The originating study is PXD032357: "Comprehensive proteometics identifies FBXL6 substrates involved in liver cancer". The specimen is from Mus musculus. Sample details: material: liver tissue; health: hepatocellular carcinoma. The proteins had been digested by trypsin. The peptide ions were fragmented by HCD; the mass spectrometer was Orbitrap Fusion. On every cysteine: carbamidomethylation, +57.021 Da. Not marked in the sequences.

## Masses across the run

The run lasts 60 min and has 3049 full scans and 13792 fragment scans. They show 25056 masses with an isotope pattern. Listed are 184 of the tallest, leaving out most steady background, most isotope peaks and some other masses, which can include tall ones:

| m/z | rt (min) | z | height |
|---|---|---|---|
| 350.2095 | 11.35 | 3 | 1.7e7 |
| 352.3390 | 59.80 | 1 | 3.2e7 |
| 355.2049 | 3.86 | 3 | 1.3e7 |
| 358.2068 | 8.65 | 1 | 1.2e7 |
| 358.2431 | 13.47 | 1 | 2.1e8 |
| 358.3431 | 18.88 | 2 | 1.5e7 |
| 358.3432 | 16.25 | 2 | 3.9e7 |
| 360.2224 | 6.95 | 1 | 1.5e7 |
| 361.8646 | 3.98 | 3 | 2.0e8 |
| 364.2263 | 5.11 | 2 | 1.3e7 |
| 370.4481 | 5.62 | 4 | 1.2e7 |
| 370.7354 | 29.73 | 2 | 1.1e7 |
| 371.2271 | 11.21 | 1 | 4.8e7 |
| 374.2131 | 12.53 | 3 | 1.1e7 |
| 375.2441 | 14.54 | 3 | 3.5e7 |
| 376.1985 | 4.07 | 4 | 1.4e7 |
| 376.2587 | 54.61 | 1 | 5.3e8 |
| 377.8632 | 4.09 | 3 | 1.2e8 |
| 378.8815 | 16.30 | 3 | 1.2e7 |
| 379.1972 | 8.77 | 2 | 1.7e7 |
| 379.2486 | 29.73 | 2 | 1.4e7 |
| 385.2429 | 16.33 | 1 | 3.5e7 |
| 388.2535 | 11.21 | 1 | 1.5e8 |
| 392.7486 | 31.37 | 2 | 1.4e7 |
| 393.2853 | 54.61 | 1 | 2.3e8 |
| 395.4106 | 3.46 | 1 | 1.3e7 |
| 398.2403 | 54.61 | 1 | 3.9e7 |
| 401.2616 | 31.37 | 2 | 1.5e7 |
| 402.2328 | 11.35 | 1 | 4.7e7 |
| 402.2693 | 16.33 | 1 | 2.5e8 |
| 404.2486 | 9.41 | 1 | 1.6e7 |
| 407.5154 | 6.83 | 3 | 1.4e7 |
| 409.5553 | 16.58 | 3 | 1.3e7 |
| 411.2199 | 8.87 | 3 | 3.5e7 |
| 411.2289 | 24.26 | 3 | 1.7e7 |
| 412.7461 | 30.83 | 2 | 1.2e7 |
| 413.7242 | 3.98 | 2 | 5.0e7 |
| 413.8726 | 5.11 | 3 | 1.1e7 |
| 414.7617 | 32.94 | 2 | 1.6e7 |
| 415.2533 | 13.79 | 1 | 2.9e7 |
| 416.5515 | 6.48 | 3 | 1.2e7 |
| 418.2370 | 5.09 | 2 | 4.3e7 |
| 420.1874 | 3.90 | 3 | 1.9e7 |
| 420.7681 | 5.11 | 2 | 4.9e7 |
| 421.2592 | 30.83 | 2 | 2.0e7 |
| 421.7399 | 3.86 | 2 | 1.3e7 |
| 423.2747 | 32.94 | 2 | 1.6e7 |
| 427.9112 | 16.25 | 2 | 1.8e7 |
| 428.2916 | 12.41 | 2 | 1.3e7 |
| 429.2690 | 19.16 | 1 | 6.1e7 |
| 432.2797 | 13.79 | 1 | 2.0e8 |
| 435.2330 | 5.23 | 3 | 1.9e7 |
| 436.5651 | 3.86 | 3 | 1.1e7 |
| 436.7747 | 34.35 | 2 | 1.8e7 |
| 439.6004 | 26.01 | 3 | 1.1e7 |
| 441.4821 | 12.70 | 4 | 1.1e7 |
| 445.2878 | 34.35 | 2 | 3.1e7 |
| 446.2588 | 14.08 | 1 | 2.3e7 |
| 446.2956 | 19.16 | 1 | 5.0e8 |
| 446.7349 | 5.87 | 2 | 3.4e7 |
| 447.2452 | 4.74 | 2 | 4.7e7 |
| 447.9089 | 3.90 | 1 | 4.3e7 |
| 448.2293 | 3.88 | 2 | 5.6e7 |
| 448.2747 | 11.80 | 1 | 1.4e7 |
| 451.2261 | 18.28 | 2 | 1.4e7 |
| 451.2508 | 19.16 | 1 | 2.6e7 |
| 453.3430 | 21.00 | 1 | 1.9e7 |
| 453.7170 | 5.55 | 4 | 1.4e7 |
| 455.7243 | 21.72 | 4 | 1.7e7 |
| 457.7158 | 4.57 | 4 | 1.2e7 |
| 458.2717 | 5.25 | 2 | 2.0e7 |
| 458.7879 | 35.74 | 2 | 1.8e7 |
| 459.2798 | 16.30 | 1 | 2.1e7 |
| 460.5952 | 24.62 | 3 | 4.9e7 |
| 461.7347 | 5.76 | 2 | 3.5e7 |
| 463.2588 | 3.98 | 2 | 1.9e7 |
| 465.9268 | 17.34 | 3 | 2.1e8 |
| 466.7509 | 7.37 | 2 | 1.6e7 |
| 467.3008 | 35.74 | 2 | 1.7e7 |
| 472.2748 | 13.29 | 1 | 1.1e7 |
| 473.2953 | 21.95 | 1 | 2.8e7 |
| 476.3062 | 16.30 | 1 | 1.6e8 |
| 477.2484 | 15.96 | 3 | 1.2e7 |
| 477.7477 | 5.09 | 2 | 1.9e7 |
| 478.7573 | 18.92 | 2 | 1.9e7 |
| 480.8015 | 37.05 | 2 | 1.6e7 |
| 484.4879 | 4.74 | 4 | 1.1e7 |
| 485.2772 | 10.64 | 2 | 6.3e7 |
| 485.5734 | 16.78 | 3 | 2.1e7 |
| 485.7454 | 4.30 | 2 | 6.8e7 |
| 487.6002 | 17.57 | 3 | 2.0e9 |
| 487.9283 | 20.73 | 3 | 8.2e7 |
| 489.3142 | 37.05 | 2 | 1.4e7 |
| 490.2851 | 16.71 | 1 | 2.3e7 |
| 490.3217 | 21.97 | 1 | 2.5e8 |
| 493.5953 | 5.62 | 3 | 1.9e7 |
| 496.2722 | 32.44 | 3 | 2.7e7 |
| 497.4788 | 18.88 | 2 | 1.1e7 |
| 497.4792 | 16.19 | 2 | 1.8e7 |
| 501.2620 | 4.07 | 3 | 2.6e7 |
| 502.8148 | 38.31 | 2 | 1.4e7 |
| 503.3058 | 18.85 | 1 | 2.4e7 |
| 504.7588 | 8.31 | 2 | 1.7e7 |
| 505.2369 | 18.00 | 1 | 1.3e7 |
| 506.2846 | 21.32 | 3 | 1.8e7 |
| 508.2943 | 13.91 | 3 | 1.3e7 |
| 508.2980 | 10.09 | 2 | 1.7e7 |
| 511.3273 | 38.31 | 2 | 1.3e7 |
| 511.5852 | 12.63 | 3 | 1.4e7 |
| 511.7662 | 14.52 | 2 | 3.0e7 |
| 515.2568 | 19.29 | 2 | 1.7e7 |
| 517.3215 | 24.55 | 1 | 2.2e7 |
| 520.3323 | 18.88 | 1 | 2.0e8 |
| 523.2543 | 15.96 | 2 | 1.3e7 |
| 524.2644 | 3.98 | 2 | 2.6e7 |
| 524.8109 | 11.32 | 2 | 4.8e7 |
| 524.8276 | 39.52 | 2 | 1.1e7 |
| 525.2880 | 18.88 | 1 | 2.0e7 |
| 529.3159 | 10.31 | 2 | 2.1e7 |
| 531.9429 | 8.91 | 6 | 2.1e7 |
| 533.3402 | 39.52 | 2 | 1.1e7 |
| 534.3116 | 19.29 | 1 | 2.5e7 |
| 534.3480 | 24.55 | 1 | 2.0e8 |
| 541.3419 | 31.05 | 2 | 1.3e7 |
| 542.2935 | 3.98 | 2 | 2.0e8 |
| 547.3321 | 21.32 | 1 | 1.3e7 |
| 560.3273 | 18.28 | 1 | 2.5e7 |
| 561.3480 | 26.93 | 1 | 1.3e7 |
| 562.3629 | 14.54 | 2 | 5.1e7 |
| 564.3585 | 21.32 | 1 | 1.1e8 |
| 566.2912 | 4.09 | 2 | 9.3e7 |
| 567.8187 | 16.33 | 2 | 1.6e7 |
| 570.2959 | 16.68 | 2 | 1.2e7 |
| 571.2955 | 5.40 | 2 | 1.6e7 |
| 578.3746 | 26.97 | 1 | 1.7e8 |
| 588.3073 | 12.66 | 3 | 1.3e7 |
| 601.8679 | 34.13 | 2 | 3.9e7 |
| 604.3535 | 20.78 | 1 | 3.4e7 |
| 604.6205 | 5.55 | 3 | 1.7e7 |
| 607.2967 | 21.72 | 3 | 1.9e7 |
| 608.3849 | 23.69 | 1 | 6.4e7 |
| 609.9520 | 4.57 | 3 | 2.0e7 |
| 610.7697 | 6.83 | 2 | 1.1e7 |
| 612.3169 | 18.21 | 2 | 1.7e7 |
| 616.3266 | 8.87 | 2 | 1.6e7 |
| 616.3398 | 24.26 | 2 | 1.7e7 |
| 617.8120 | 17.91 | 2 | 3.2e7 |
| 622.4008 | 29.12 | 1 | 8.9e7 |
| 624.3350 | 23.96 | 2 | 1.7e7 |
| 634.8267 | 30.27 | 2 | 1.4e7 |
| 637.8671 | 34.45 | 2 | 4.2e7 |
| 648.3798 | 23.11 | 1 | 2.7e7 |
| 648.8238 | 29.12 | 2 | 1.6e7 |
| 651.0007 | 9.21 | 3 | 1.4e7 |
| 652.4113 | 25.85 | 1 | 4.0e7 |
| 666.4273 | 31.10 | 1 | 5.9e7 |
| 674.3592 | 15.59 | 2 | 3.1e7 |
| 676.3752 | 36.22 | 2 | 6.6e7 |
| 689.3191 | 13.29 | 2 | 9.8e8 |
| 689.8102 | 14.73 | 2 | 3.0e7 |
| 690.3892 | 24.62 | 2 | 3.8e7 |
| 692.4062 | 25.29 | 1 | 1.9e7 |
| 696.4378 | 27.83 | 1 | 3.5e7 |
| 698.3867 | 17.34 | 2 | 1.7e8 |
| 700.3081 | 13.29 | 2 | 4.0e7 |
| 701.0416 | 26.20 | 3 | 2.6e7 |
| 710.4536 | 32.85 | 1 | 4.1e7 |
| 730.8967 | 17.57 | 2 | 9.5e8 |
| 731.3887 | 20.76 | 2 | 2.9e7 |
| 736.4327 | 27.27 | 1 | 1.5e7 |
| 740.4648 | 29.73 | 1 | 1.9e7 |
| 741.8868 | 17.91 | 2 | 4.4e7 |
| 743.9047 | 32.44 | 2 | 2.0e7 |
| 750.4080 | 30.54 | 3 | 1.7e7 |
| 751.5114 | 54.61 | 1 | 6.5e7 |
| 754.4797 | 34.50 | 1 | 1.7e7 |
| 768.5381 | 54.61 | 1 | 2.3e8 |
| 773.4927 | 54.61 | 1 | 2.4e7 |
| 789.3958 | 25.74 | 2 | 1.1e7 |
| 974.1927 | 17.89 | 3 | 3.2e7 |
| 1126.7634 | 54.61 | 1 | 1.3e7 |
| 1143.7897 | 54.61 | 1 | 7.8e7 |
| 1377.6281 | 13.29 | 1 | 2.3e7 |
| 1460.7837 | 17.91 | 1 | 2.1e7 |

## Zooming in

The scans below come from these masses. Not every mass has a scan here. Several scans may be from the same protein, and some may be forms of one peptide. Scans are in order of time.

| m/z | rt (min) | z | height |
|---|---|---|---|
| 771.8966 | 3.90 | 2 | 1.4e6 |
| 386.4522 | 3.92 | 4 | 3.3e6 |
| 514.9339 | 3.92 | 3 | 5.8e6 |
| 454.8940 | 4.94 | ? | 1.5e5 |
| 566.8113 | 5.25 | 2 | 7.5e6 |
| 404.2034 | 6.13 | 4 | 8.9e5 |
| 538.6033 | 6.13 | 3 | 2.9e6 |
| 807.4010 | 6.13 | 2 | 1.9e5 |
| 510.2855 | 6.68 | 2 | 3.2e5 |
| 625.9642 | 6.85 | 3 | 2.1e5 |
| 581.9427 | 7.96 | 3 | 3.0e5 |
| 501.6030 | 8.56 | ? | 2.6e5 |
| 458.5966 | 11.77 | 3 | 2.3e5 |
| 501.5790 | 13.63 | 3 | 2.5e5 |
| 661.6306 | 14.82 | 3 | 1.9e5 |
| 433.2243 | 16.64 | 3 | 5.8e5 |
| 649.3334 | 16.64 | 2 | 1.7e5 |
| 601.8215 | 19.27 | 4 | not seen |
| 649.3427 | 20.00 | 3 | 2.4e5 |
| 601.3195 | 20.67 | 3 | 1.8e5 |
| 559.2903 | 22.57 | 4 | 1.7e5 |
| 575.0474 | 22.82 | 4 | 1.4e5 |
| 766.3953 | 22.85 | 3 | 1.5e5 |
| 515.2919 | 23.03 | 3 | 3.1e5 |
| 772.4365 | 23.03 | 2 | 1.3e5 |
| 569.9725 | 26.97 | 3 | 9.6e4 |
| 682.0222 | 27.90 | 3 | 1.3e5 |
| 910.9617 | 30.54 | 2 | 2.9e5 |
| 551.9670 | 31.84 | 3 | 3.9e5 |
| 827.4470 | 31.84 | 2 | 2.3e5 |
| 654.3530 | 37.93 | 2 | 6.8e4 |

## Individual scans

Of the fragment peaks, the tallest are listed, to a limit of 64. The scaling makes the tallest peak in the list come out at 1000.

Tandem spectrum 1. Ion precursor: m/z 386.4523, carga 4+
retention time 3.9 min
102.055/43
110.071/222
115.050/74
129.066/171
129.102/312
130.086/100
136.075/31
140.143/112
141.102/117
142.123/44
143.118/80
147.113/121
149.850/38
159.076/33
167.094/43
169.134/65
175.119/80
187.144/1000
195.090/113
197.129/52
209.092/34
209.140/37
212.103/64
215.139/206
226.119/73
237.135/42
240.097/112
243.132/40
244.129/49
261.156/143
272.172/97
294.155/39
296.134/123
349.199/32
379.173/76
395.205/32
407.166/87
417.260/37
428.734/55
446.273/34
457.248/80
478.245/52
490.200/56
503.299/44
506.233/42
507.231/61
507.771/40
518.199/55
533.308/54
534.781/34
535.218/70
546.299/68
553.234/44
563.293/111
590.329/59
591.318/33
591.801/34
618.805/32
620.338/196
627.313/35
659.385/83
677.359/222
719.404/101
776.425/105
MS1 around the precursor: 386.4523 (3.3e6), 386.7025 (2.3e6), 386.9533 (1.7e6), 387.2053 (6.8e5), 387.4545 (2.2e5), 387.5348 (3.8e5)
Peptide candidates:
  TLEQTGHVSSK(gg)NK | firm, 99%
Protein: Ras GTPase-activating-like protein IQGAP2 (Iqgap2, Q3UQ44)
Labelled peaks: 147.11 y1, 261.16 y2, 503.30 y3, 590.33 y4, 677.36 y5, 776.43 y6, 457.25 y7^2, 215.14 b2, 129.10 y1-18, 130.09 y1-17, 244.13 y2-17, 591.80 y10-17^2, 197.13 b2-18, 187.14 a2, 159.08 internal TG, 167.09 internal GH-28, 195.09 internal GH, 209.14 internal HV-28, 237.14 internal HV, 243.13 internal LE, 294.16 internal GHV, 296.13 internal TGH, 395.21 internal TGHV, 102.06 Imm-E, 110.07 Imm-H

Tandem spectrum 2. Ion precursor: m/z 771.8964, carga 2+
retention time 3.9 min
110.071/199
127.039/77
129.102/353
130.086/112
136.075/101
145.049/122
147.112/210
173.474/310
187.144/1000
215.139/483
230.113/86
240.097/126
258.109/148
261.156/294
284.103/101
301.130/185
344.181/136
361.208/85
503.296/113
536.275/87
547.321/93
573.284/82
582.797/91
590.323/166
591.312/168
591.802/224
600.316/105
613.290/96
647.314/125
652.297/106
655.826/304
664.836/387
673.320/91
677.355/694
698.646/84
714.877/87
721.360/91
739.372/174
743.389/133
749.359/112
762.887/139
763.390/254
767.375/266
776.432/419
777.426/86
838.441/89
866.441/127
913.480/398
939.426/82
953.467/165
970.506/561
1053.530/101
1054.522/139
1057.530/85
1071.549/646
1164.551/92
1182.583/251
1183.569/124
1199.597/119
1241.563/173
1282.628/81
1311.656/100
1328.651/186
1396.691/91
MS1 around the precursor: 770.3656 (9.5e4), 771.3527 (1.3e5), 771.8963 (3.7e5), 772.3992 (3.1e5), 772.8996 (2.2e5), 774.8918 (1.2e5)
The same neutral mass as scan 1, in a different charge state and at about the same time. Recurring here: scan 1's b2, y1, y2, y3, y4, y5 and y6.
Peptide candidates:
  TLEQTGHVSSK(gg)NK | firm, 99%
Protein: Ras GTPase-activating-like protein IQGAP2 (Iqgap2, Q3UQ44)
Labelled peaks: 147.11 y1, 261.16 y2, 503.30 y3, 590.32 y4, 677.36 y5, 776.43 y6, 913.48 y7, 970.51 y8, 1071.55 y9, 536.28 y9^2, 1199.60 y10, 600.32 y10^2, 1328.65 y11, 664.84 y11^2, 721.36 y12^2, 215.14 b2, 344.18 b3, 573.28 b5, 767.38 b7, 866.44 b8, 953.47 b9, 1282.63 b11, 1396.69 b12, 129.10 y1-18, 130.09 y1-17, 1053.53 y9-18, 1054.52 y9-17, 1182.58 y10-17, 591.31 y10-18^2, 591.80 y10-17^2, 655.83 y11-18^2, 613.29 b6-17, 749.36 b7-18, 187.14 a2, 739.37 a7, 838.44 a8, 762.89 precursor-18^2, 763.39 precursor-17^2, 230.11 internal QT, 240.10 internal EQ-18, 258.11 internal EQ, 110.07 Imm-H

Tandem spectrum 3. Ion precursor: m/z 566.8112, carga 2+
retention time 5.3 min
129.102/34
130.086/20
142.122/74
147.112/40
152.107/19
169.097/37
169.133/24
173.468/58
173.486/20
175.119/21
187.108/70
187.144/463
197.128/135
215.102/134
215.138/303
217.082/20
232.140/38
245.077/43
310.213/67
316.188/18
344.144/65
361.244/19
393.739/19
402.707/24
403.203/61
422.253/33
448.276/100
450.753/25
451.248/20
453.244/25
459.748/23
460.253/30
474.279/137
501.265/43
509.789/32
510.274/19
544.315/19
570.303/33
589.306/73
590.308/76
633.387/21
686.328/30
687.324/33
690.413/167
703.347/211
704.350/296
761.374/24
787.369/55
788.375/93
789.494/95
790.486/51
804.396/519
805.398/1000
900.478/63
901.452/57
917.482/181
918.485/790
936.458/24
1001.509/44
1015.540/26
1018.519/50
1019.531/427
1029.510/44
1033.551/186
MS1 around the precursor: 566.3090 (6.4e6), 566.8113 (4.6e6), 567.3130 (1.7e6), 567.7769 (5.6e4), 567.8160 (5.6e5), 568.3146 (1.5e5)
Peptide candidates:
  VDEVK(gg)STIK | good, 90%
Protein: Large ribosomal subunit protein uL1 (Rpl10a, P53026)
Labelled peaks: 147.11 y1, 361.24 y3, 448.28 y4, 690.41 y5, 1033.55 y8, 215.10 b2, 344.14 b3, 129.10 y1-18, 130.09 y1-17, 451.25 y7-17^2, 1015.54 y8-18, 187.11 a2

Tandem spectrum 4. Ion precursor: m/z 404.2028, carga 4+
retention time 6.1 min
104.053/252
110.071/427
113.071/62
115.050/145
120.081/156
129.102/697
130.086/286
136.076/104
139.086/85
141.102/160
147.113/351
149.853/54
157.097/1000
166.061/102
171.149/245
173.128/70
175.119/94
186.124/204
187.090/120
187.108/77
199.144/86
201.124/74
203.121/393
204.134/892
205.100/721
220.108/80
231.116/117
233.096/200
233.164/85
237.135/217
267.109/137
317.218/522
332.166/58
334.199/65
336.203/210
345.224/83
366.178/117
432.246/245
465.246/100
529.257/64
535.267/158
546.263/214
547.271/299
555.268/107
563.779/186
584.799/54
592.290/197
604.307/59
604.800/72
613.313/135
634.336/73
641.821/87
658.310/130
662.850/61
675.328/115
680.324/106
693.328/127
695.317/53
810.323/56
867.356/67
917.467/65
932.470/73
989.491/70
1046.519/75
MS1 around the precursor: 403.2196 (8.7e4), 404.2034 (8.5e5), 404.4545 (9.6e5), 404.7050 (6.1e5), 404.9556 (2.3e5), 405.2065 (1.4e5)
Peptide candidates:
  TMVVHEK(gg)QDDLGK | firm, 99%
Protein: Superoxide dismutase [Cu-Zn] (Sod1, P08228)
Labelled peaks: 147.11 y1, 204.13 y2, 317.22 y3, 432.25 y4, 547.27 y5, 675.33 y6, 917.47 y7, 1046.52 y8, 592.29 y9^2, 641.82 y10^2, 233.10 b2, 332.17 b3, 129.10 y1-18, 130.09 y1-17, 186.12 y2-18, 187.11 y2-17, 529.26 y5-18, 658.31 y6-17, 205.10 a2, 171.15 internal VV-28, 199.14 internal VV, 203.12 internal MV-28, 231.12 internal MV, 237.14 internal VH, 267.11 internal HE, 336.20 internal VVH, 366.18 internal VHE, 465.25 internal VVHE, 104.05 Imm-M, 110.07 Imm-H

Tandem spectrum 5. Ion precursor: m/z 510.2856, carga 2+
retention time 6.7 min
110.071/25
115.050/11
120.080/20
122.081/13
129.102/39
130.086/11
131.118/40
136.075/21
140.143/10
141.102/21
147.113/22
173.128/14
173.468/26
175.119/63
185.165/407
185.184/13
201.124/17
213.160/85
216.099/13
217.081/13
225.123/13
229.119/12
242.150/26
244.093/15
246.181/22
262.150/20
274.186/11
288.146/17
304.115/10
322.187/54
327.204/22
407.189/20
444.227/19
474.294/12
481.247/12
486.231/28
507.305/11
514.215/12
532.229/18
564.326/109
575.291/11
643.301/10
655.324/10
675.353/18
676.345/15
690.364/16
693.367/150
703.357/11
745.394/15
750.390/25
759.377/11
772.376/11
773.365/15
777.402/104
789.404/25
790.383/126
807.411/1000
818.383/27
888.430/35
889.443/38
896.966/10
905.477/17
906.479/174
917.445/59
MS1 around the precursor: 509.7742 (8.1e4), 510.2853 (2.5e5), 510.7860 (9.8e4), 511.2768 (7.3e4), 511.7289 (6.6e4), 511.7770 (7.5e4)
Peptide candidates:
  LVNEK(gg)FR | firm, 99%
Protein: Septin-9 (Septin9, Q80UG5)
Labelled peaks: 175.12 y1, 322.19 y2, 564.33 y3, 693.37 y4, 807.41 y5, 906.48 y6, 213.16 b2, 327.20 b3, 675.35 y4-18, 676.35 y4-17, 789.40 y5-18, 790.38 y5-17, 185.17 a2, 216.10 internal NE-28, 244.09 internal NE, 486.23 internal NEK(gg), 120.08 Imm-F

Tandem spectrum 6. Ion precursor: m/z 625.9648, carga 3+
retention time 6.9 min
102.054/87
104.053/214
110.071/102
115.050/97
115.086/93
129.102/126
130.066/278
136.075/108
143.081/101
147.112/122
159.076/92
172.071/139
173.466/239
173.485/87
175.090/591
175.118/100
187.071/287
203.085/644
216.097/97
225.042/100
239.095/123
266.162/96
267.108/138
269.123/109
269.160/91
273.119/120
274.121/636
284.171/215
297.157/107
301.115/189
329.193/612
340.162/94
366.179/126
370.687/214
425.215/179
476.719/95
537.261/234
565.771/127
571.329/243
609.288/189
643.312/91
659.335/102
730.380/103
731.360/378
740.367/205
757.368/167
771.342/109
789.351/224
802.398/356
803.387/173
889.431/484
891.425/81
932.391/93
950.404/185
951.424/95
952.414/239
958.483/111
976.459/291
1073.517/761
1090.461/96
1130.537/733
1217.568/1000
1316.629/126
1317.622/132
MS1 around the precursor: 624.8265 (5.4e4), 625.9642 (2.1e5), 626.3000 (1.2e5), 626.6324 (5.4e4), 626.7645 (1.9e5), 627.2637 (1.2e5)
Peptide candidates:
  MAAAGGTVSGPSSACK(gg)PGR | firm, 99%
Protein: E3 ubiquitin-protein ligase HECTD1 (Hectd1, Q69ZR2)
Labelled peaks: 175.12 y1, 329.19 y3, 571.33 y4, 731.36 y5, 366.18 y5^2, 802.40 y6, 889.43 y7, 976.46 y8, 1073.52 y9, 537.26 y9^2, 1130.54 y10, 565.77 y10^2, 1217.57 y11, 609.29 y11^2, 1316.63 y12, 203.09 b2, 274.12 b3, 757.37 y15-18^2, 175.09 a2, 115.05 internal GG, 115.09 internal AA-28, 143.08 internal AA, 159.08 internal GT, 216.10 internal GGT, 104.05 Imm-M, 1317.62 y12 iso1

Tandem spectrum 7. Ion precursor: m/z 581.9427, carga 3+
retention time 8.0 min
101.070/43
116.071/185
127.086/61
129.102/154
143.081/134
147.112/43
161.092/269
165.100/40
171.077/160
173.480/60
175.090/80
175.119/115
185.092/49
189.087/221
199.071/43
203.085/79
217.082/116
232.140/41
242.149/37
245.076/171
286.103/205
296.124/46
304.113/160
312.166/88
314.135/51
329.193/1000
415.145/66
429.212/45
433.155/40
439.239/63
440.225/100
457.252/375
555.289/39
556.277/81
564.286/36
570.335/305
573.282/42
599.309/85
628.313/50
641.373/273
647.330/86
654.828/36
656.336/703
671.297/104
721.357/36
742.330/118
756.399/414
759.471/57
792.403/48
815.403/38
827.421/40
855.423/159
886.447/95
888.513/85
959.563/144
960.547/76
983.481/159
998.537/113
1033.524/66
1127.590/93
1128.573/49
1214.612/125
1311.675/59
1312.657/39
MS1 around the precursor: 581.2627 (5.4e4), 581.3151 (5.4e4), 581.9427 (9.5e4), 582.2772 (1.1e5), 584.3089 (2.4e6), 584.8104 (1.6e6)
Peptide candidates:
  STDEPSEK(gg)DALQPGR | firm, 99%
Protein: Fructose-1,6-bisphosphatase 1 (Fbp1, Q9QXD6)
Labelled peaks: 175.12 y1, 232.14 y2, 329.19 y3, 165.10 y3^2, 457.25 y4, 570.34 y5, 641.37 y6, 756.40 y7, 998.54 y8, 1214.61 y10, 1311.68 y11, 656.34 y11^2, 189.09 b2, 304.11 b3, 433.16 b4, 312.17 y3-17, 439.24 y4-18, 440.23 y4-17, 555.29 y9-18^2, 647.33 y11-18^2, 171.08 b2-18, 286.10 b3-18, 415.15 b4-18, 161.09 a2, 185.09 internal PS, 199.07 internal TD-18, 217.08 internal TD, 242.15 internal LQ, 245.08 internal DE, 296.12 internal EPS-18, 314.14 internal EPS, 429.21 internal K(gg)DA, 671.30 internal PSEK(gg)D, 742.33 internal PSEK(gg)DA, 101.07 Imm-Q

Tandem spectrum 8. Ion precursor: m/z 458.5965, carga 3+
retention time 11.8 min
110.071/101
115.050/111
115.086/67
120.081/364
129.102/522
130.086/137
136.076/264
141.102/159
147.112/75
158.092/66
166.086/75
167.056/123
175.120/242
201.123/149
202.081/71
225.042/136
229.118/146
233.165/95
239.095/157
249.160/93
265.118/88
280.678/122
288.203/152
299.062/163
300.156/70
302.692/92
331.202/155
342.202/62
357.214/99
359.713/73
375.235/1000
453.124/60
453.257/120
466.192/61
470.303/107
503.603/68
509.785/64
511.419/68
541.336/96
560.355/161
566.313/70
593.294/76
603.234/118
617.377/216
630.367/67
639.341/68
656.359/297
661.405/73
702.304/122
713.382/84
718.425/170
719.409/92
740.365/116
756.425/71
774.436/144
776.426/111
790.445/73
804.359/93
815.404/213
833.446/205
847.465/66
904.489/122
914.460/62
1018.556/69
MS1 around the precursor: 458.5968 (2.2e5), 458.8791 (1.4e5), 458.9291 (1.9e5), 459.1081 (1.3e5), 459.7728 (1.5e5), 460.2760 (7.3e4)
Peptide candidates:
  KLDLADTK(gg)SIR | firm, 99%
Protein: Retinol dehydrogenase 11 (Rdh11, Q9QYF1)
Labelled peaks: 175.12 y1, 288.20 y2, 375.24 y3, 617.38 y4, 718.43 y5, 359.71 y5^2, 833.45 y6, 904.49 y7, 357.21 b3, 470.30 b4, 541.34 b5, 656.36 b6, 158.09 y1-17, 639.34 b6-17, 300.16 internal DLA, 342.20 internal LDL

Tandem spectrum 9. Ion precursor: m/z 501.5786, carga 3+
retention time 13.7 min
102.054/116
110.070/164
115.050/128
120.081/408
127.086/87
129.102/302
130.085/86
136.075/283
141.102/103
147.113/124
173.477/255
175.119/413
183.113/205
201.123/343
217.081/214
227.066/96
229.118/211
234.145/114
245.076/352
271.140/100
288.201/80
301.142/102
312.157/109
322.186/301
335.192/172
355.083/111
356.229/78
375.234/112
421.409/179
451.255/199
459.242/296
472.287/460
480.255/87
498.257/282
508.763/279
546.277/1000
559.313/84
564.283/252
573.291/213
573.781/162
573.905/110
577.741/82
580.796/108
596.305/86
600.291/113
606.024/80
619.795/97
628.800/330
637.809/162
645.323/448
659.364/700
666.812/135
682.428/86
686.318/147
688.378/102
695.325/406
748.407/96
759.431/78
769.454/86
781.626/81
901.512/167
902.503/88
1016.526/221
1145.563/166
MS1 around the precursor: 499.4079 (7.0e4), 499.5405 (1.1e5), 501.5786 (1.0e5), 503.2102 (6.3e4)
Peptide candidates:
  LDEEDK(gg)LSHFR | firm, 99%
Protein: Kynureninase (Kynu, Q9CXF0)
Labelled peaks: 175.12 y1, 322.19 y2, 459.24 y3, 546.28 y4, 659.36 y5, 901.51 y6, 451.26 y6^2, 1016.53 y7, 508.76 y7^2, 1145.56 y8, 573.29 y8^2, 637.81 y9^2, 695.33 y10^2, 229.12 b2, 564.28 y8-18^2, 628.80 y9-18^2, 686.32 y10-18^2, 201.12 a2, 217.08 internal DE-28, 227.07 internal DE-18, 245.08 internal DE, 356.23 internal K(gg)L, 102.05 Imm-E, 110.07 Imm-H, 120.08 Imm-F

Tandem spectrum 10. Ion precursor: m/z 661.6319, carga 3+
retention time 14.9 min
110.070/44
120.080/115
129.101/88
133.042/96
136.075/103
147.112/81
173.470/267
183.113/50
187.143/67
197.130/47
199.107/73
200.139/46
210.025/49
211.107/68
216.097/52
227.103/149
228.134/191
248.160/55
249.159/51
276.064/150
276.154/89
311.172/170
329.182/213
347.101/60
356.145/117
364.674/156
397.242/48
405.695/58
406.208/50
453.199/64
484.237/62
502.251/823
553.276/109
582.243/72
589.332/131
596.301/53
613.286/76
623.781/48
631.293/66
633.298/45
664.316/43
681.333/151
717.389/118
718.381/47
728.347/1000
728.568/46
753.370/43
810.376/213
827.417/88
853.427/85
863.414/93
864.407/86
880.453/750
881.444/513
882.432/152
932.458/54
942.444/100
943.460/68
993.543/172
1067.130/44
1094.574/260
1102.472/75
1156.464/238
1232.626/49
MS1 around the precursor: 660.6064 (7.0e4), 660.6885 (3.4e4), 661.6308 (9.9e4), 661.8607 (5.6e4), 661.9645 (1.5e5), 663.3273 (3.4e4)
Peptide candidates:
  K(gg)YFQEACDVPEPEEK | firm, 99%
Protein: Ras GTPase-activating-like protein IQGAP2 (Iqgap2, Q3UQ44)
Labelled peaks: 147.11 y1, 276.15 y2, 502.25 y4, 631.29 y5, 728.35 y6, 364.67 y6^2, 827.42 y7, 942.44 y8, 1102.47 y9, 406.21 b2, 553.28 b3, 681.33 b4, 810.38 b5, 405.70 b5^2, 1156.46 b8, 129.10 y1-18, 484.24 y4-18, 613.29 y5-18, 664.32 b4-17, 863.41 b6-18, 197.13 internal VP, 199.11 internal PE-28, 227.10 internal PE, 276.06 internal CD, 347.10 internal ACD, 356.15 internal EPE, 453.20 internal PEPE, 582.24 internal PEPEE, 120.08 Imm-F, 133.04 Imm-C(cam), 136.08 Imm-Y
Looks chimeric with: LNTIYQNNLTK (2+), giving 228.13 b2, 248.16 y2, 329.18 b3, 589.33 y5, 717.39 y6, 880.45 y7

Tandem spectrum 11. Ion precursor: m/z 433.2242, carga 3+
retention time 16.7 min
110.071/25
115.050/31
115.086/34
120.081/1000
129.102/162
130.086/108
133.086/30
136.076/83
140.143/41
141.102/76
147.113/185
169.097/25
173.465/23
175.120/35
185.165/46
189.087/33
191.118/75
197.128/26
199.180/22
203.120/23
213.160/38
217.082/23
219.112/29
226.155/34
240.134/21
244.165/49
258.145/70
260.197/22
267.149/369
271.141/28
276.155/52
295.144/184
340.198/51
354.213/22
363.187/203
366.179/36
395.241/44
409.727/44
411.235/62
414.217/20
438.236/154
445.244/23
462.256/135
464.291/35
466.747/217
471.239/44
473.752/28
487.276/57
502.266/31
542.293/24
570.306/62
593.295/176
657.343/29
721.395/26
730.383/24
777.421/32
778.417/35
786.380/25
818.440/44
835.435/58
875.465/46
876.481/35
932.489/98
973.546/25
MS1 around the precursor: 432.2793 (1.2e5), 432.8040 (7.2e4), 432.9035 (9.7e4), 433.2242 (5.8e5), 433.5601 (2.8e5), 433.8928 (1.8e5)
Peptide candidates:
  FFAPK(gg)MVSEK | firm, 99%
Protein: Ras GTPase-activating-like protein IQGAP2 (Iqgap2, Q3UQ44)
Labelled peaks: 147.11 y1, 276.16 y2, 363.19 y3, 462.26 y4, 593.30 y5, 835.44 y6, 932.49 y7, 466.75 y7^2, 502.27 y8^2, 295.14 b2, 366.18 b3, 129.10 y1-18, 130.09 y1-17, 258.15 y2-18, 267.15 a2, 141.10 internal AP-28, 169.10 internal AP, 189.09 internal SE-28, 191.12 internal FA-28, 217.08 internal SE, 219.11 internal FA, 340.20 internal PK(gg), 411.24 internal APK(gg), 471.24 internal PK(gg)M, 570.31 internal PK(gg)MV, 786.38 internal PK(gg)MVSE, 120.08 Imm-F

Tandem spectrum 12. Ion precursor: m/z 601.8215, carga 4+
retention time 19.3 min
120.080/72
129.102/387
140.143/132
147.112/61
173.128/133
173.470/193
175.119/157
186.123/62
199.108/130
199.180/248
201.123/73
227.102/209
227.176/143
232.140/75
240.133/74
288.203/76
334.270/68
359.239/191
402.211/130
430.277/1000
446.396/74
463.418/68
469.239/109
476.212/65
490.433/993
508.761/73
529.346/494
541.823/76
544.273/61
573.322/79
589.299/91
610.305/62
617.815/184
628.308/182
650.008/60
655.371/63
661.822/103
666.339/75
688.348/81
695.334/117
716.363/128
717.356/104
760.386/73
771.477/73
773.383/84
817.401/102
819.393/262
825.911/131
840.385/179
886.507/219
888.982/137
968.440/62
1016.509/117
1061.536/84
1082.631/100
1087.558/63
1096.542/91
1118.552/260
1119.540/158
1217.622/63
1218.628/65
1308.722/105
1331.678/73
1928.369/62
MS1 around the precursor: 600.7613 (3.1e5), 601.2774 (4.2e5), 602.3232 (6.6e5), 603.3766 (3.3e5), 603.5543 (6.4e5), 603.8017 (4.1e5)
Peptide candidates:
  KSWPEPDQKPEPVDK(gg)VAALR | firm, 99%
Protein: Ubiquitin-like protein 7 (Ubl7, Q91W67)
Labelled peaks: 175.12 y1, 288.20 y2, 359.24 y3, 430.28 y4, 529.35 y5, 771.48 y6, 886.51 y7, 1082.63 y9, 541.82 y9^2, 1308.72 y11, 888.98 y15^2, 402.21 b3, 628.31 b5, 840.39 b7, 968.44 b8, 1096.54 b9, 661.82 b11^2, 817.40 b14^2, 199.11 b2-17, 610.31 b5-18, 476.21 b8-17^2, 469.24 internal PDQK, 695.33 internal PEPDQK

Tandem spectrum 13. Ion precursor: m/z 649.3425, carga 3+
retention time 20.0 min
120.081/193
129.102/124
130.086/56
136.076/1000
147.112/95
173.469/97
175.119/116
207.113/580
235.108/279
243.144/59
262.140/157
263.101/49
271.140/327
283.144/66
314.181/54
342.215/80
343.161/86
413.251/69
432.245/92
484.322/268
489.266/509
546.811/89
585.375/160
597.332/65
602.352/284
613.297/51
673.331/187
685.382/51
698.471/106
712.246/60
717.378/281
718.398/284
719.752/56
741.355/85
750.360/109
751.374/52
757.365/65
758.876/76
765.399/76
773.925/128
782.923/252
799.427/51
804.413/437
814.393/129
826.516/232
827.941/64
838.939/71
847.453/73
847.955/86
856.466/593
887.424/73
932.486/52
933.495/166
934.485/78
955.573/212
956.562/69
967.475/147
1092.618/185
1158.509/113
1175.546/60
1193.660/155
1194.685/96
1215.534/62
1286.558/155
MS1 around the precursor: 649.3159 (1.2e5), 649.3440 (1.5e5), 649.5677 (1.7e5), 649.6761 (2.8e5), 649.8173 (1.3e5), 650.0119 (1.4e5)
Peptide candidates:
  AYFEK(gg)THEQLTPLVR | firm, 99%
Protein: Apolipoprotein A-II (Apoa2, P09813)
Labelled peaks: 175.12 y1, 484.32 y4, 585.38 y5, 826.52 y7, 955.57 y8, 1092.62 y9, 546.81 y9^2, 1193.66 y10, 597.33 y10^2, 718.40 y11^2, 782.92 y12^2, 856.47 y13^2, 235.11 b2, 773.93 y12-18^2, 847.45 y13-18^2, 847.96 y13-17^2, 207.11 a2, 120.08 Imm-F, 136.08 Imm-Y

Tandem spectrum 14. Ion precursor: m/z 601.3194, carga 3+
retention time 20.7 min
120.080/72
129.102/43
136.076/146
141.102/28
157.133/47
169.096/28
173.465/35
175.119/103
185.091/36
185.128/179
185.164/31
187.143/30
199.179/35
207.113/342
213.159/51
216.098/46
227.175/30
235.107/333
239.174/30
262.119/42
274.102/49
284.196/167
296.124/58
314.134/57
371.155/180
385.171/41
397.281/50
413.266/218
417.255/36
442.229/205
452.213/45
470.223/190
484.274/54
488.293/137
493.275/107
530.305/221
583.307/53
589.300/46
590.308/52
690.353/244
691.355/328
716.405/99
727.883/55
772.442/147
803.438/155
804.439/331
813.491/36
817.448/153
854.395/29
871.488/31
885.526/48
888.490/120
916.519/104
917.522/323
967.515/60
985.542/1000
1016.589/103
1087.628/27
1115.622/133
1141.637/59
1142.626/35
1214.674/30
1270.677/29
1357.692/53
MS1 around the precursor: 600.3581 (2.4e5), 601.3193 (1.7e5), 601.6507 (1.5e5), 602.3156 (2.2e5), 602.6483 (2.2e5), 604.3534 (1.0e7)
Peptide candidates:
  AYLPSEGVPATDIAK(gg)R | firm, 99%
Protein: E3 ubiquitin-protein ligase RNF125 (Rnf125, Q9D9R0)
Labelled peaks: 175.12 y1, 417.26 y2, 488.29 y3, 716.41 y5, 817.45 y6, 888.49 y7, 985.54 y8, 493.28 y8^2, 1141.64 y10, 1270.68 y11, 727.88 y13^2, 235.11 b2, 484.27 y8-18^2, 207.11 a2, 274.10 internal SEG, 296.12 internal PSE-18, 314.13 internal PSE, 371.16 internal PSEG, 385.17 internal PATD, 470.22 internal PSEGV, 136.08 Imm-Y

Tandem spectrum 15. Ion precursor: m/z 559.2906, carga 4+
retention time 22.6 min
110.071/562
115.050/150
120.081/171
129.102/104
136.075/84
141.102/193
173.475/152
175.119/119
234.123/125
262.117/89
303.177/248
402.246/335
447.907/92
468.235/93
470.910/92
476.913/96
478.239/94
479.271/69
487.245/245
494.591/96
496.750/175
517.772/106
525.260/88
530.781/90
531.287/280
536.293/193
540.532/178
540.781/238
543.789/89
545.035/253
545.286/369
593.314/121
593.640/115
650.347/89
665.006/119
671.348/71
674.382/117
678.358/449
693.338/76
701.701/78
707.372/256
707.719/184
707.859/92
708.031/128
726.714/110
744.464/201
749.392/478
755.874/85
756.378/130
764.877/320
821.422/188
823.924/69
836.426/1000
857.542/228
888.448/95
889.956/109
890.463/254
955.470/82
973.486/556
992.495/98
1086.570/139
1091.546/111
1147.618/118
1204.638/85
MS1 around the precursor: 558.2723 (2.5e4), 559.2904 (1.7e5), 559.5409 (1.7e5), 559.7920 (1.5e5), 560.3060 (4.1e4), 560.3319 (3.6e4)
Peptide candidates:
  K(gg)NVHINDNVLHSAFEVGAR | firm, 99%
Protein: GDP-L-fucose synthase (Gfus, P23591)
Labelled peaks: 175.12 y1, 303.18 y3, 402.25 y4, 531.29 y5, 678.36 y6, 749.39 y7, 836.43 y8, 973.49 y9, 487.25 y9^2, 1086.57 y10, 543.79 y10^2, 650.35 y12^2, 707.86 y13^2, 764.88 y14^2, 821.42 y15^2, 889.96 y16^2, 593.64 y16^3, 593.31 b4, 468.24 b7^2, 525.26 b8^2, 955.47 y9-18, 478.24 y9-18^2, 755.87 y14-18^2, 110.07 Imm-H, 120.08 Imm-F, 756.38 y14-18^2 iso1

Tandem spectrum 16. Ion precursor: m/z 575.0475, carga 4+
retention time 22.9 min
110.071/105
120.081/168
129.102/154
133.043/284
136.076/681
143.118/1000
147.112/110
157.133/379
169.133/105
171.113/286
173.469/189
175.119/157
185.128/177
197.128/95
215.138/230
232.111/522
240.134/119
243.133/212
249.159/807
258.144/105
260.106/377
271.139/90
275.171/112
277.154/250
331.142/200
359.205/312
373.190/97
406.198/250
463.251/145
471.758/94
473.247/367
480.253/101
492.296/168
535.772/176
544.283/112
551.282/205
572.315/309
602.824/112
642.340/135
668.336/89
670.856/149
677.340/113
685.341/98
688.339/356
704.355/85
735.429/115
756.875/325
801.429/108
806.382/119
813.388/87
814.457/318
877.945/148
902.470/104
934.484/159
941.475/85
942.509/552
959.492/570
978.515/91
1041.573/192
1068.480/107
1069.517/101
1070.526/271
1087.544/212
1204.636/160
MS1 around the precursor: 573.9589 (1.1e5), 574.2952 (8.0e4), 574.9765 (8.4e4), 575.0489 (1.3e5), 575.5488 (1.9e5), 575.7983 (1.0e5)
Peptide candidates:
  AVCVLK(gg)GDGPVQGTIHFEQK | firm, 99%
Protein: Superoxide dismutase [Cu-Zn] (Sod1, P08228)
Labelled peaks: 147.11 y1, 275.17 y2, 551.28 y4, 688.34 y5, 801.43 y6, 902.47 y7, 959.49 y8, 480.25 y8^2, 1087.54 y9, 544.28 y9^2, 642.34 y11^2, 670.86 y12^2, 756.88 y14^2, 877.95 y15^2, 934.48 y16^2, 171.11 b2, 331.14 b3, 129.10 y1-18, 258.14 y2-17, 941.48 y8-18, 1070.53 y9-17, 535.77 y9-17^2, 143.12 a2, 373.19 internal CVL, 110.07 Imm-H, 120.08 Imm-F, 133.04 Imm-C(cam)

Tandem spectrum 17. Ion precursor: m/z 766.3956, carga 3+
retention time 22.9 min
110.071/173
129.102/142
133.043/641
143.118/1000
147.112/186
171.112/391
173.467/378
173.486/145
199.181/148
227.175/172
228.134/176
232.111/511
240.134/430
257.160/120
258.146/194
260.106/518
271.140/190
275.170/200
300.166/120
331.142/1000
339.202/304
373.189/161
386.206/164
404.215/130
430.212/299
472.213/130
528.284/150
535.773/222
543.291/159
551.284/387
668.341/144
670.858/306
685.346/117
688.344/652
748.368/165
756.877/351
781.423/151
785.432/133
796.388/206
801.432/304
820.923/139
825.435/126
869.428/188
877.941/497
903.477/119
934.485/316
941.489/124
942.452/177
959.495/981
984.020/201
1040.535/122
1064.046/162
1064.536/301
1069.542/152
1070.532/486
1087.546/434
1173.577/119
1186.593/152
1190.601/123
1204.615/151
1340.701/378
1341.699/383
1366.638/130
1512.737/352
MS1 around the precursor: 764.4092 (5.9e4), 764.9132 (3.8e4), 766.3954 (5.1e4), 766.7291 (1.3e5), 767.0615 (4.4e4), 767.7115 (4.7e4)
Same neutral mass as scan 16, at another charge and at about the same time. Recurring here: that scan's y5, y6, y8, y9, y12^2, y14^2, y15^2 and y16^2.
Peptide candidates:
  AVCVLK(gg)GDGPVQGTIHFEQK | firm, 99%
Protein: Superoxide dismutase [Cu-Zn] (Sod1, P08228)
Labelled peaks: 147.11 y1, 275.17 y2, 404.22 y3, 551.28 y4, 688.34 y5, 801.43 y6, 959.50 y8, 1087.55 y9, 1340.70 y12, 670.86 y12^2, 1512.74 y14, 756.88 y14^2, 877.94 y15^2, 934.49 y16^2, 984.02 y17^2, 1064.05 y18^2, 171.11 b2, 331.14 b3, 430.21 b4, 543.29 b5, 785.43 b6, 129.10 y1-18, 257.16 y2-18, 258.15 y2-17, 386.21 y3-18, 941.49 y8-18, 942.45 y8-17, 1069.54 y9-18, 1070.53 y9-17, 535.77 y9-17^2, 748.37 y14-17^2, 869.43 y15-17^2, 825.44 b7-17, 143.12 a2, 228.13 internal VQ, 232.11 internal VC-28, 260.11 internal VC, 300.17 internal K(gg)G, 373.19 internal CVL, 472.21 internal K(gg)GDG, 110.07 Imm-H, 133.04 Imm-C(cam), 1341.70 y12 iso1

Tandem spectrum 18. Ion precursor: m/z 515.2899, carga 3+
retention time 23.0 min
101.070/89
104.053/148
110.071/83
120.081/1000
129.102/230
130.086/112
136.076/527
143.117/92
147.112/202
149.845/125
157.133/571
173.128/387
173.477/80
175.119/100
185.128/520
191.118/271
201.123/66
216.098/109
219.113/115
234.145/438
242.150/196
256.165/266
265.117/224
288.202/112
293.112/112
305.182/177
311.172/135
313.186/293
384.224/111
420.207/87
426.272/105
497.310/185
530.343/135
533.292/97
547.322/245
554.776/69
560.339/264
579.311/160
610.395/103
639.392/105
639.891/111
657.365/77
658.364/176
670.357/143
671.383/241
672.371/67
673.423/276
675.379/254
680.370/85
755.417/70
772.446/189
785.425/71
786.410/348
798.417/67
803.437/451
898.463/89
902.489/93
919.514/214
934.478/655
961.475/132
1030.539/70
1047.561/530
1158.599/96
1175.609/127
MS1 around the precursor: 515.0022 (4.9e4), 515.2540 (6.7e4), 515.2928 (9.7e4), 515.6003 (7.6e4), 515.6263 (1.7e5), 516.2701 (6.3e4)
Peptide candidates:
  LAALQLMQQK(gg)ASK | firm, 99%
Protein: Clustered mitochondria protein homolog (Cluh, Q5SW19)
Labelled peaks: 147.11 y1, 234.15 y2, 305.18 y3, 547.32 y4, 675.38 y5, 803.44 y6, 934.48 y7, 1047.56 y8, 680.37 y11^2, 185.13 b2, 256.17 b3, 497.31 b5, 610.40 b6, 129.10 y1-18, 130.09 y1-17, 657.37 y5-18, 785.43 y6-18, 786.41 y6-17, 1030.54 y8-17, 1158.60 y9-17, 579.31 y9-18^2, 157.13 a2, 242.15 internal LQ, 313.19 internal ALQ, 384.22 internal AALQ, 426.27 internal ALQL, 101.07 Imm-Q, 104.05 Imm-M

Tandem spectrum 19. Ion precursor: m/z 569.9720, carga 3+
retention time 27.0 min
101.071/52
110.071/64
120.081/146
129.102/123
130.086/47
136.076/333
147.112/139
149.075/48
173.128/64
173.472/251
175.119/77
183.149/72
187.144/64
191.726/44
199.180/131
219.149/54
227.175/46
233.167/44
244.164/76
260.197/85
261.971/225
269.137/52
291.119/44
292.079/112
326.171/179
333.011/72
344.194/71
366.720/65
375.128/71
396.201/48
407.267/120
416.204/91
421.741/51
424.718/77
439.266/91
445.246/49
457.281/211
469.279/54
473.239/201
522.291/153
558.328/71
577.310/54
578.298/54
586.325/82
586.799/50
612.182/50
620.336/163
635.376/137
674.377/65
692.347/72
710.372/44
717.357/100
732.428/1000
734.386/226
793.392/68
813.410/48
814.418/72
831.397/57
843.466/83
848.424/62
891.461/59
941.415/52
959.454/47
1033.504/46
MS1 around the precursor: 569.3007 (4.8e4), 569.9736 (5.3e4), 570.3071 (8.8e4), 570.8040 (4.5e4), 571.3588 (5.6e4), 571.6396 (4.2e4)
Peptide candidates:
  K(gg)TLYNNQPIDFLK | firm, 99%
Protein: Bleomycin hydrolase (Blmh, Q8R016)
Labelled peaks: 147.11 y1, 260.20 y2, 407.27 y3, 522.29 y4, 635.38 y5, 732.43 y6, 366.72 y6^2, 344.19 b2, 457.28 b3, 620.34 b4, 734.39 b5, 848.42 b6, 424.72 b6^2, 129.10 y1-18, 130.09 y1-17, 843.47 y7-17, 421.74 y7-18^2, 439.27 b3-18, 717.36 b5-17, 831.40 b6-17, 416.20 b6-17^2, 959.45 b7-17, 326.17 internal PID, 473.24 internal PIDF, 586.33 internal PIDFL, 101.07 Imm-Q, 120.08 Imm-F, 136.08 Imm-Y

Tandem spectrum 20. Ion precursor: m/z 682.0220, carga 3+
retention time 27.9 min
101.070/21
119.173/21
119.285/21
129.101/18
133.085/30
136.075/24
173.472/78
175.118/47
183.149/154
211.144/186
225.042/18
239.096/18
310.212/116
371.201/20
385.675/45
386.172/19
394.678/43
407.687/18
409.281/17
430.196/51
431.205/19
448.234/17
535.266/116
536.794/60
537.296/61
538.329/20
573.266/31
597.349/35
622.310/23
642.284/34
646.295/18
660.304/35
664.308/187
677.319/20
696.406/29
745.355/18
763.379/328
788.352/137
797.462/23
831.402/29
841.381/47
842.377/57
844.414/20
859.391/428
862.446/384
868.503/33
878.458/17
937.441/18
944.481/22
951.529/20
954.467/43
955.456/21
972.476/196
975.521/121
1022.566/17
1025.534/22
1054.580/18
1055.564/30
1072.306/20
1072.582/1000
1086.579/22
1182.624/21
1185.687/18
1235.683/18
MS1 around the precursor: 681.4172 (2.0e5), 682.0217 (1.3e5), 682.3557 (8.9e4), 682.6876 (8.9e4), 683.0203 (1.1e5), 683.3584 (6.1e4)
Peptide candidates:
  K(gg)QDSSQAIPLVVESCIR | firm, 99%
Protein: SLIT-ROBO Rho GTPase-activating protein 2 (Srgap2, Q91Z67)
Labelled peaks: 175.12 y1, 448.23 y3, 535.27 y4, 664.31 y5, 763.38 y6, 862.45 y7, 975.52 y8, 1072.58 y9, 536.79 y9^2, 371.20 b2, 573.27 b4, 660.30 b5, 788.35 b6, 394.68 b6^2, 859.39 b7, 430.20 b7^2, 972.48 b8, 1182.62 b10, 431.21 y3-17, 646.30 y5-18, 745.36 y6-18, 1054.58 y9-18, 1055.56 y9-17, 642.28 b5-18, 385.68 b6-18^2, 386.17 b6-17^2, 841.38 b7-18, 842.38 b7-17, 954.47 b8-18, 955.46 b8-17, 831.40 a7, 944.48 a8, 183.15 internal IP-28, 211.14 internal IP, 310.21 internal PLV, 409.28 internal PLVV, 101.07 Imm-Q, 537.30 y9^2 iso1

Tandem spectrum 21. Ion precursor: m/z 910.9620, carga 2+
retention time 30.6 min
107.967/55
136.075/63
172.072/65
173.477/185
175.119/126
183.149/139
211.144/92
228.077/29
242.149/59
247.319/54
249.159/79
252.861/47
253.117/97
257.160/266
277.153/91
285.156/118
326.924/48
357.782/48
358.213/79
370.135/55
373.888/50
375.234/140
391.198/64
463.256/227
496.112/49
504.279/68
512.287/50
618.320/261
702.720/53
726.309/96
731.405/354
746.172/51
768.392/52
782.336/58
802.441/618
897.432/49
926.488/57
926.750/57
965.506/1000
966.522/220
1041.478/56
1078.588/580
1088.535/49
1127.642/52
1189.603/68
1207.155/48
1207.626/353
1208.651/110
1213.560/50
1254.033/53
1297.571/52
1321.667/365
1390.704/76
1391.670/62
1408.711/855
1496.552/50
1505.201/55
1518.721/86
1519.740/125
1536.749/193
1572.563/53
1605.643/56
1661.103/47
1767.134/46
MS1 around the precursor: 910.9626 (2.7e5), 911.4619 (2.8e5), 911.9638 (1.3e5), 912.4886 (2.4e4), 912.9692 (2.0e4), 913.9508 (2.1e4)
Peptide candidates:
  GGGLQSNELYALNESIR | firm, 99%
Protein: Proline-rich protein 5-like (Prr5l, A2AVJ5)
Labelled peaks: 175.12 y1, 375.23 y3, 504.28 y4, 618.32 y5, 731.41 y6, 802.44 y7, 965.51 y8, 1078.59 y9, 1207.63 y10, 1321.67 y11, 1408.71 y12, 1536.75 y13, 172.07 b3, 285.16 b4, 358.21 y3-17, 1390.70 y12-18, 1391.67 y12-17, 1519.74 y13-17, 726.31 b8-17, 257.16 a4, 242.15 internal LQ, 249.16 internal LY-28, 277.15 internal LY, 136.08 Imm-Y

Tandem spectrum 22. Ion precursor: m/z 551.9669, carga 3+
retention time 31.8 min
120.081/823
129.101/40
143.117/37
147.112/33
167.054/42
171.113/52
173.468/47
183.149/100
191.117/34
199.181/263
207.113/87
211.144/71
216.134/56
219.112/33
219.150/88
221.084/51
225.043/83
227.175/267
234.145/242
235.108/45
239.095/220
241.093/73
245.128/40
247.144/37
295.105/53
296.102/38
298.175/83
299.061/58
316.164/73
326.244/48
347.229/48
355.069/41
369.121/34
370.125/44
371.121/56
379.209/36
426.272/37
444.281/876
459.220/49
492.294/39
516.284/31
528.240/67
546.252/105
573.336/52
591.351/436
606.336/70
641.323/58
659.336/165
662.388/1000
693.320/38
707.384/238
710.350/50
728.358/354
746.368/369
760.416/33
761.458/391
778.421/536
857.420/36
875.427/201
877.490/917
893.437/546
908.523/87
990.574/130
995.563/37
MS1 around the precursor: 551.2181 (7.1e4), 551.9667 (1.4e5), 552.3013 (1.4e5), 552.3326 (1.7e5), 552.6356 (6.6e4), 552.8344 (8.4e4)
Peptide candidates:
  K(gg)SESLSFVAFPISK | firm, 99%
Protein: T-cell immunoglobulin and mucin domain-containing protein 2 (Timd2, Q8R183)
Labelled peaks: 147.11 y1, 234.15 y2, 347.23 y3, 444.28 y4, 591.35 y5, 662.39 y6, 761.46 y7, 908.52 y8, 995.56 y9, 459.22 b3, 546.25 b4, 659.34 b5, 746.37 b6, 893.44 b7, 129.10 y1-18, 216.13 y2-18, 426.27 y4-18, 573.34 y5-18, 528.24 b4-18, 641.32 b5-18, 728.36 b6-18, 875.43 b7-18, 143.12 internal VA-28, 171.11 internal VA, 183.15 internal PI-28, 191.12 internal AF-28, 207.11 internal SF-28, 211.14 internal PI, 219.11 internal AF, 219.15 internal FV-28, 235.11 internal SF, 245.13 internal FP, 247.14 internal FV, 298.18 internal PIS, 316.16 internal AFP, 120.08 Imm-F
Looks chimeric with: ILVATNLFGR (2+), giving 227.18 b2, 326.24 b3, 379.21 y3, 492.29 y4, 606.34 y5, 707.38 y6, 778.42 y7, 877.49 y8, 990.57 y9

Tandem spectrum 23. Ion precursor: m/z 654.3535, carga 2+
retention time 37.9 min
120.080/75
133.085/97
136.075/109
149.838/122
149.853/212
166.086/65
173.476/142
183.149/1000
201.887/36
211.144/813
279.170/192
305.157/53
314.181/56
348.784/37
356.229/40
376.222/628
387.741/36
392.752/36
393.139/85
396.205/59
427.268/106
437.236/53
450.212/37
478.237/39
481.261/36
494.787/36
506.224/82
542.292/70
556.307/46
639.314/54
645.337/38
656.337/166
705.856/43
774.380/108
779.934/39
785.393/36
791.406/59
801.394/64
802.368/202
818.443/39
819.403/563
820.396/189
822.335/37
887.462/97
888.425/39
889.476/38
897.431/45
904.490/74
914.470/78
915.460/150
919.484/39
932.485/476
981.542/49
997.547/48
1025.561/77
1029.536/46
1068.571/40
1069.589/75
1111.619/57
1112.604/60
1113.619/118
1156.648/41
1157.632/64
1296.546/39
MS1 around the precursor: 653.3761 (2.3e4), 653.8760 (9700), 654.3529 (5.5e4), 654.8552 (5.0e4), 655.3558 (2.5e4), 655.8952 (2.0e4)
Peptide candidates:
  AK(gg)IDNYIPIF | firm, 99%
Protein: V-type proton ATPase subunit d 1 (Atp6v0d1, P51863)
Labelled peaks: 166.09 y1, 279.17 y2, 376.22 y3, 314.18 b2, 427.27 b3, 542.29 b4, 656.34 b5, 819.40 b6, 932.49 b7, 1029.54 b8, 639.31 b5-17, 801.39 b6-18, 802.37 b6-17, 914.47 b7-18, 915.46 b7-17, 791.41 a6, 904.49 a7, 183.15 internal IP-28, 211.14 internal IP, 356.23 internal K(gg)I, 393.14 internal DNY, 506.22 internal IDNY, 120.08 Imm-F, 136.08 Imm-Y

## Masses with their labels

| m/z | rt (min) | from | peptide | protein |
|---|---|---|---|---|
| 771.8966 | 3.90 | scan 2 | TLEQTGHVSSK(gg)NK | Iqgap2 |
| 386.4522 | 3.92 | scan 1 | TLEQTGHVSSK(gg)NK | Iqgap2 |
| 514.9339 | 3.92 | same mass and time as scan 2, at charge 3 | TLEQTGHVSSK(gg)NK | Iqgap2 |
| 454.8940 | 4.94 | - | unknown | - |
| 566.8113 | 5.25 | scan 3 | VDEVK(gg)STIK | Rpl10a |
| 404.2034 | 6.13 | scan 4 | TMVVHEK(gg)QDDLGK | Sod1 |
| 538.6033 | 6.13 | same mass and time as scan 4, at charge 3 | TMVVHEK(gg)QDDLGK | Sod1 |
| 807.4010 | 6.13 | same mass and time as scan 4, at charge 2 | TMVVHEK(gg)QDDLGK | Sod1 |
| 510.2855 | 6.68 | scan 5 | LVNEK(gg)FR | Septin9 |
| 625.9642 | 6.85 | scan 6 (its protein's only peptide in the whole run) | MAAAGGTVSGPSSACK(gg)PGR | Hectd1 (rests on one peptide) |
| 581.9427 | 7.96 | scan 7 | STDEPSEK(gg)DALQPGR | Fbp1 |
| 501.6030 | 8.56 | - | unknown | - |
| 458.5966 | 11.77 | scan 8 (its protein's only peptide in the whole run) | KLDLADTK(gg)SIR | Rdh11 (rests on one peptide) |
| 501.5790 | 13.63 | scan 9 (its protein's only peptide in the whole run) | LDEEDK(gg)LSHFR | Kynu (rests on one peptide) |
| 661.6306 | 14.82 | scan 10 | K(gg)YFQEACDVPEPEEK | Iqgap2 |
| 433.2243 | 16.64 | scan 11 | FFAPK(gg)MVSEK | Iqgap2 |
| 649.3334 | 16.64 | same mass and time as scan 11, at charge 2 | FFAPK(gg)MVSEK | Iqgap2 |
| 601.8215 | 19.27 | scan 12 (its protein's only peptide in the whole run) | KSWPEPDQKPEPVDK(gg)VAALR | Ubl7 (rests on one peptide) |
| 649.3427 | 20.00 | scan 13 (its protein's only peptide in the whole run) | AYFEK(gg)THEQLTPLVR | Apoa2 (rests on one peptide) |
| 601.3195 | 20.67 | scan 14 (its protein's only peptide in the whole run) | AYLPSEGVPATDIAK(gg)R | Rnf125 (rests on one peptide) |
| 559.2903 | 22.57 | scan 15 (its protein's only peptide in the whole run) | K(gg)NVHINDNVLHSAFEVGAR | Gfus (rests on one peptide) |
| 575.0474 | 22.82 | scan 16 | AVCVLK(gg)GDGPVQGTIHFEQK | Sod1 |
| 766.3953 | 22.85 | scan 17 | AVCVLK(gg)GDGPVQGTIHFEQK | Sod1 |
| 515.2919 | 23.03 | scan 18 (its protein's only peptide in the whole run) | LAALQLMQQK(gg)ASK | Cluh (rests on one peptide) |
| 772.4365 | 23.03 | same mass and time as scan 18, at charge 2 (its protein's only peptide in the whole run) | LAALQLMQQK(gg)ASK | Cluh (rests on one peptide) |
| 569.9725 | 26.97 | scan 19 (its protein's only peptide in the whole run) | K(gg)TLYNNQPIDFLK | Blmh (rests on one peptide) |
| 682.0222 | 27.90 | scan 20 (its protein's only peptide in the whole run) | K(gg)QDSSQAIPLVVESCIR | Srgap2 (rests on one peptide) |
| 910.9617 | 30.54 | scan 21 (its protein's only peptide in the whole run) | GGGLQSNELYALNESIR | Prr5l (rests on one peptide) |
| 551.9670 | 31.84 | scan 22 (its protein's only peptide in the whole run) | K(gg)SESLSFVAFPISK | Timd2 (rests on one peptide) |
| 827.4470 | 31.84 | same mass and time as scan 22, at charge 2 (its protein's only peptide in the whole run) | K(gg)SESLSFVAFPISK | Timd2 (rests on one peptide) |
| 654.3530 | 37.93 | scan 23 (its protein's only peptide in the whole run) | AK(gg)IDNYIPIF | Atp6v0d1 (rests on one peptide) |

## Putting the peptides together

- Scans 1, 2, 10 and 11: 3 peptides of Ras GTPase-activating-like protein IQGAP2 (Iqgap2, Q3UQ44). These scans cover residues 81-90, 1177-1191 and 1380-1392 of its 1575 residues.
- Scans 4, 16 and 17: 2 peptides of Superoxide dismutase [Cu-Zn] (Sod1, P08228). These scans cover residues 5-24 and 117-129 of its 154 residues.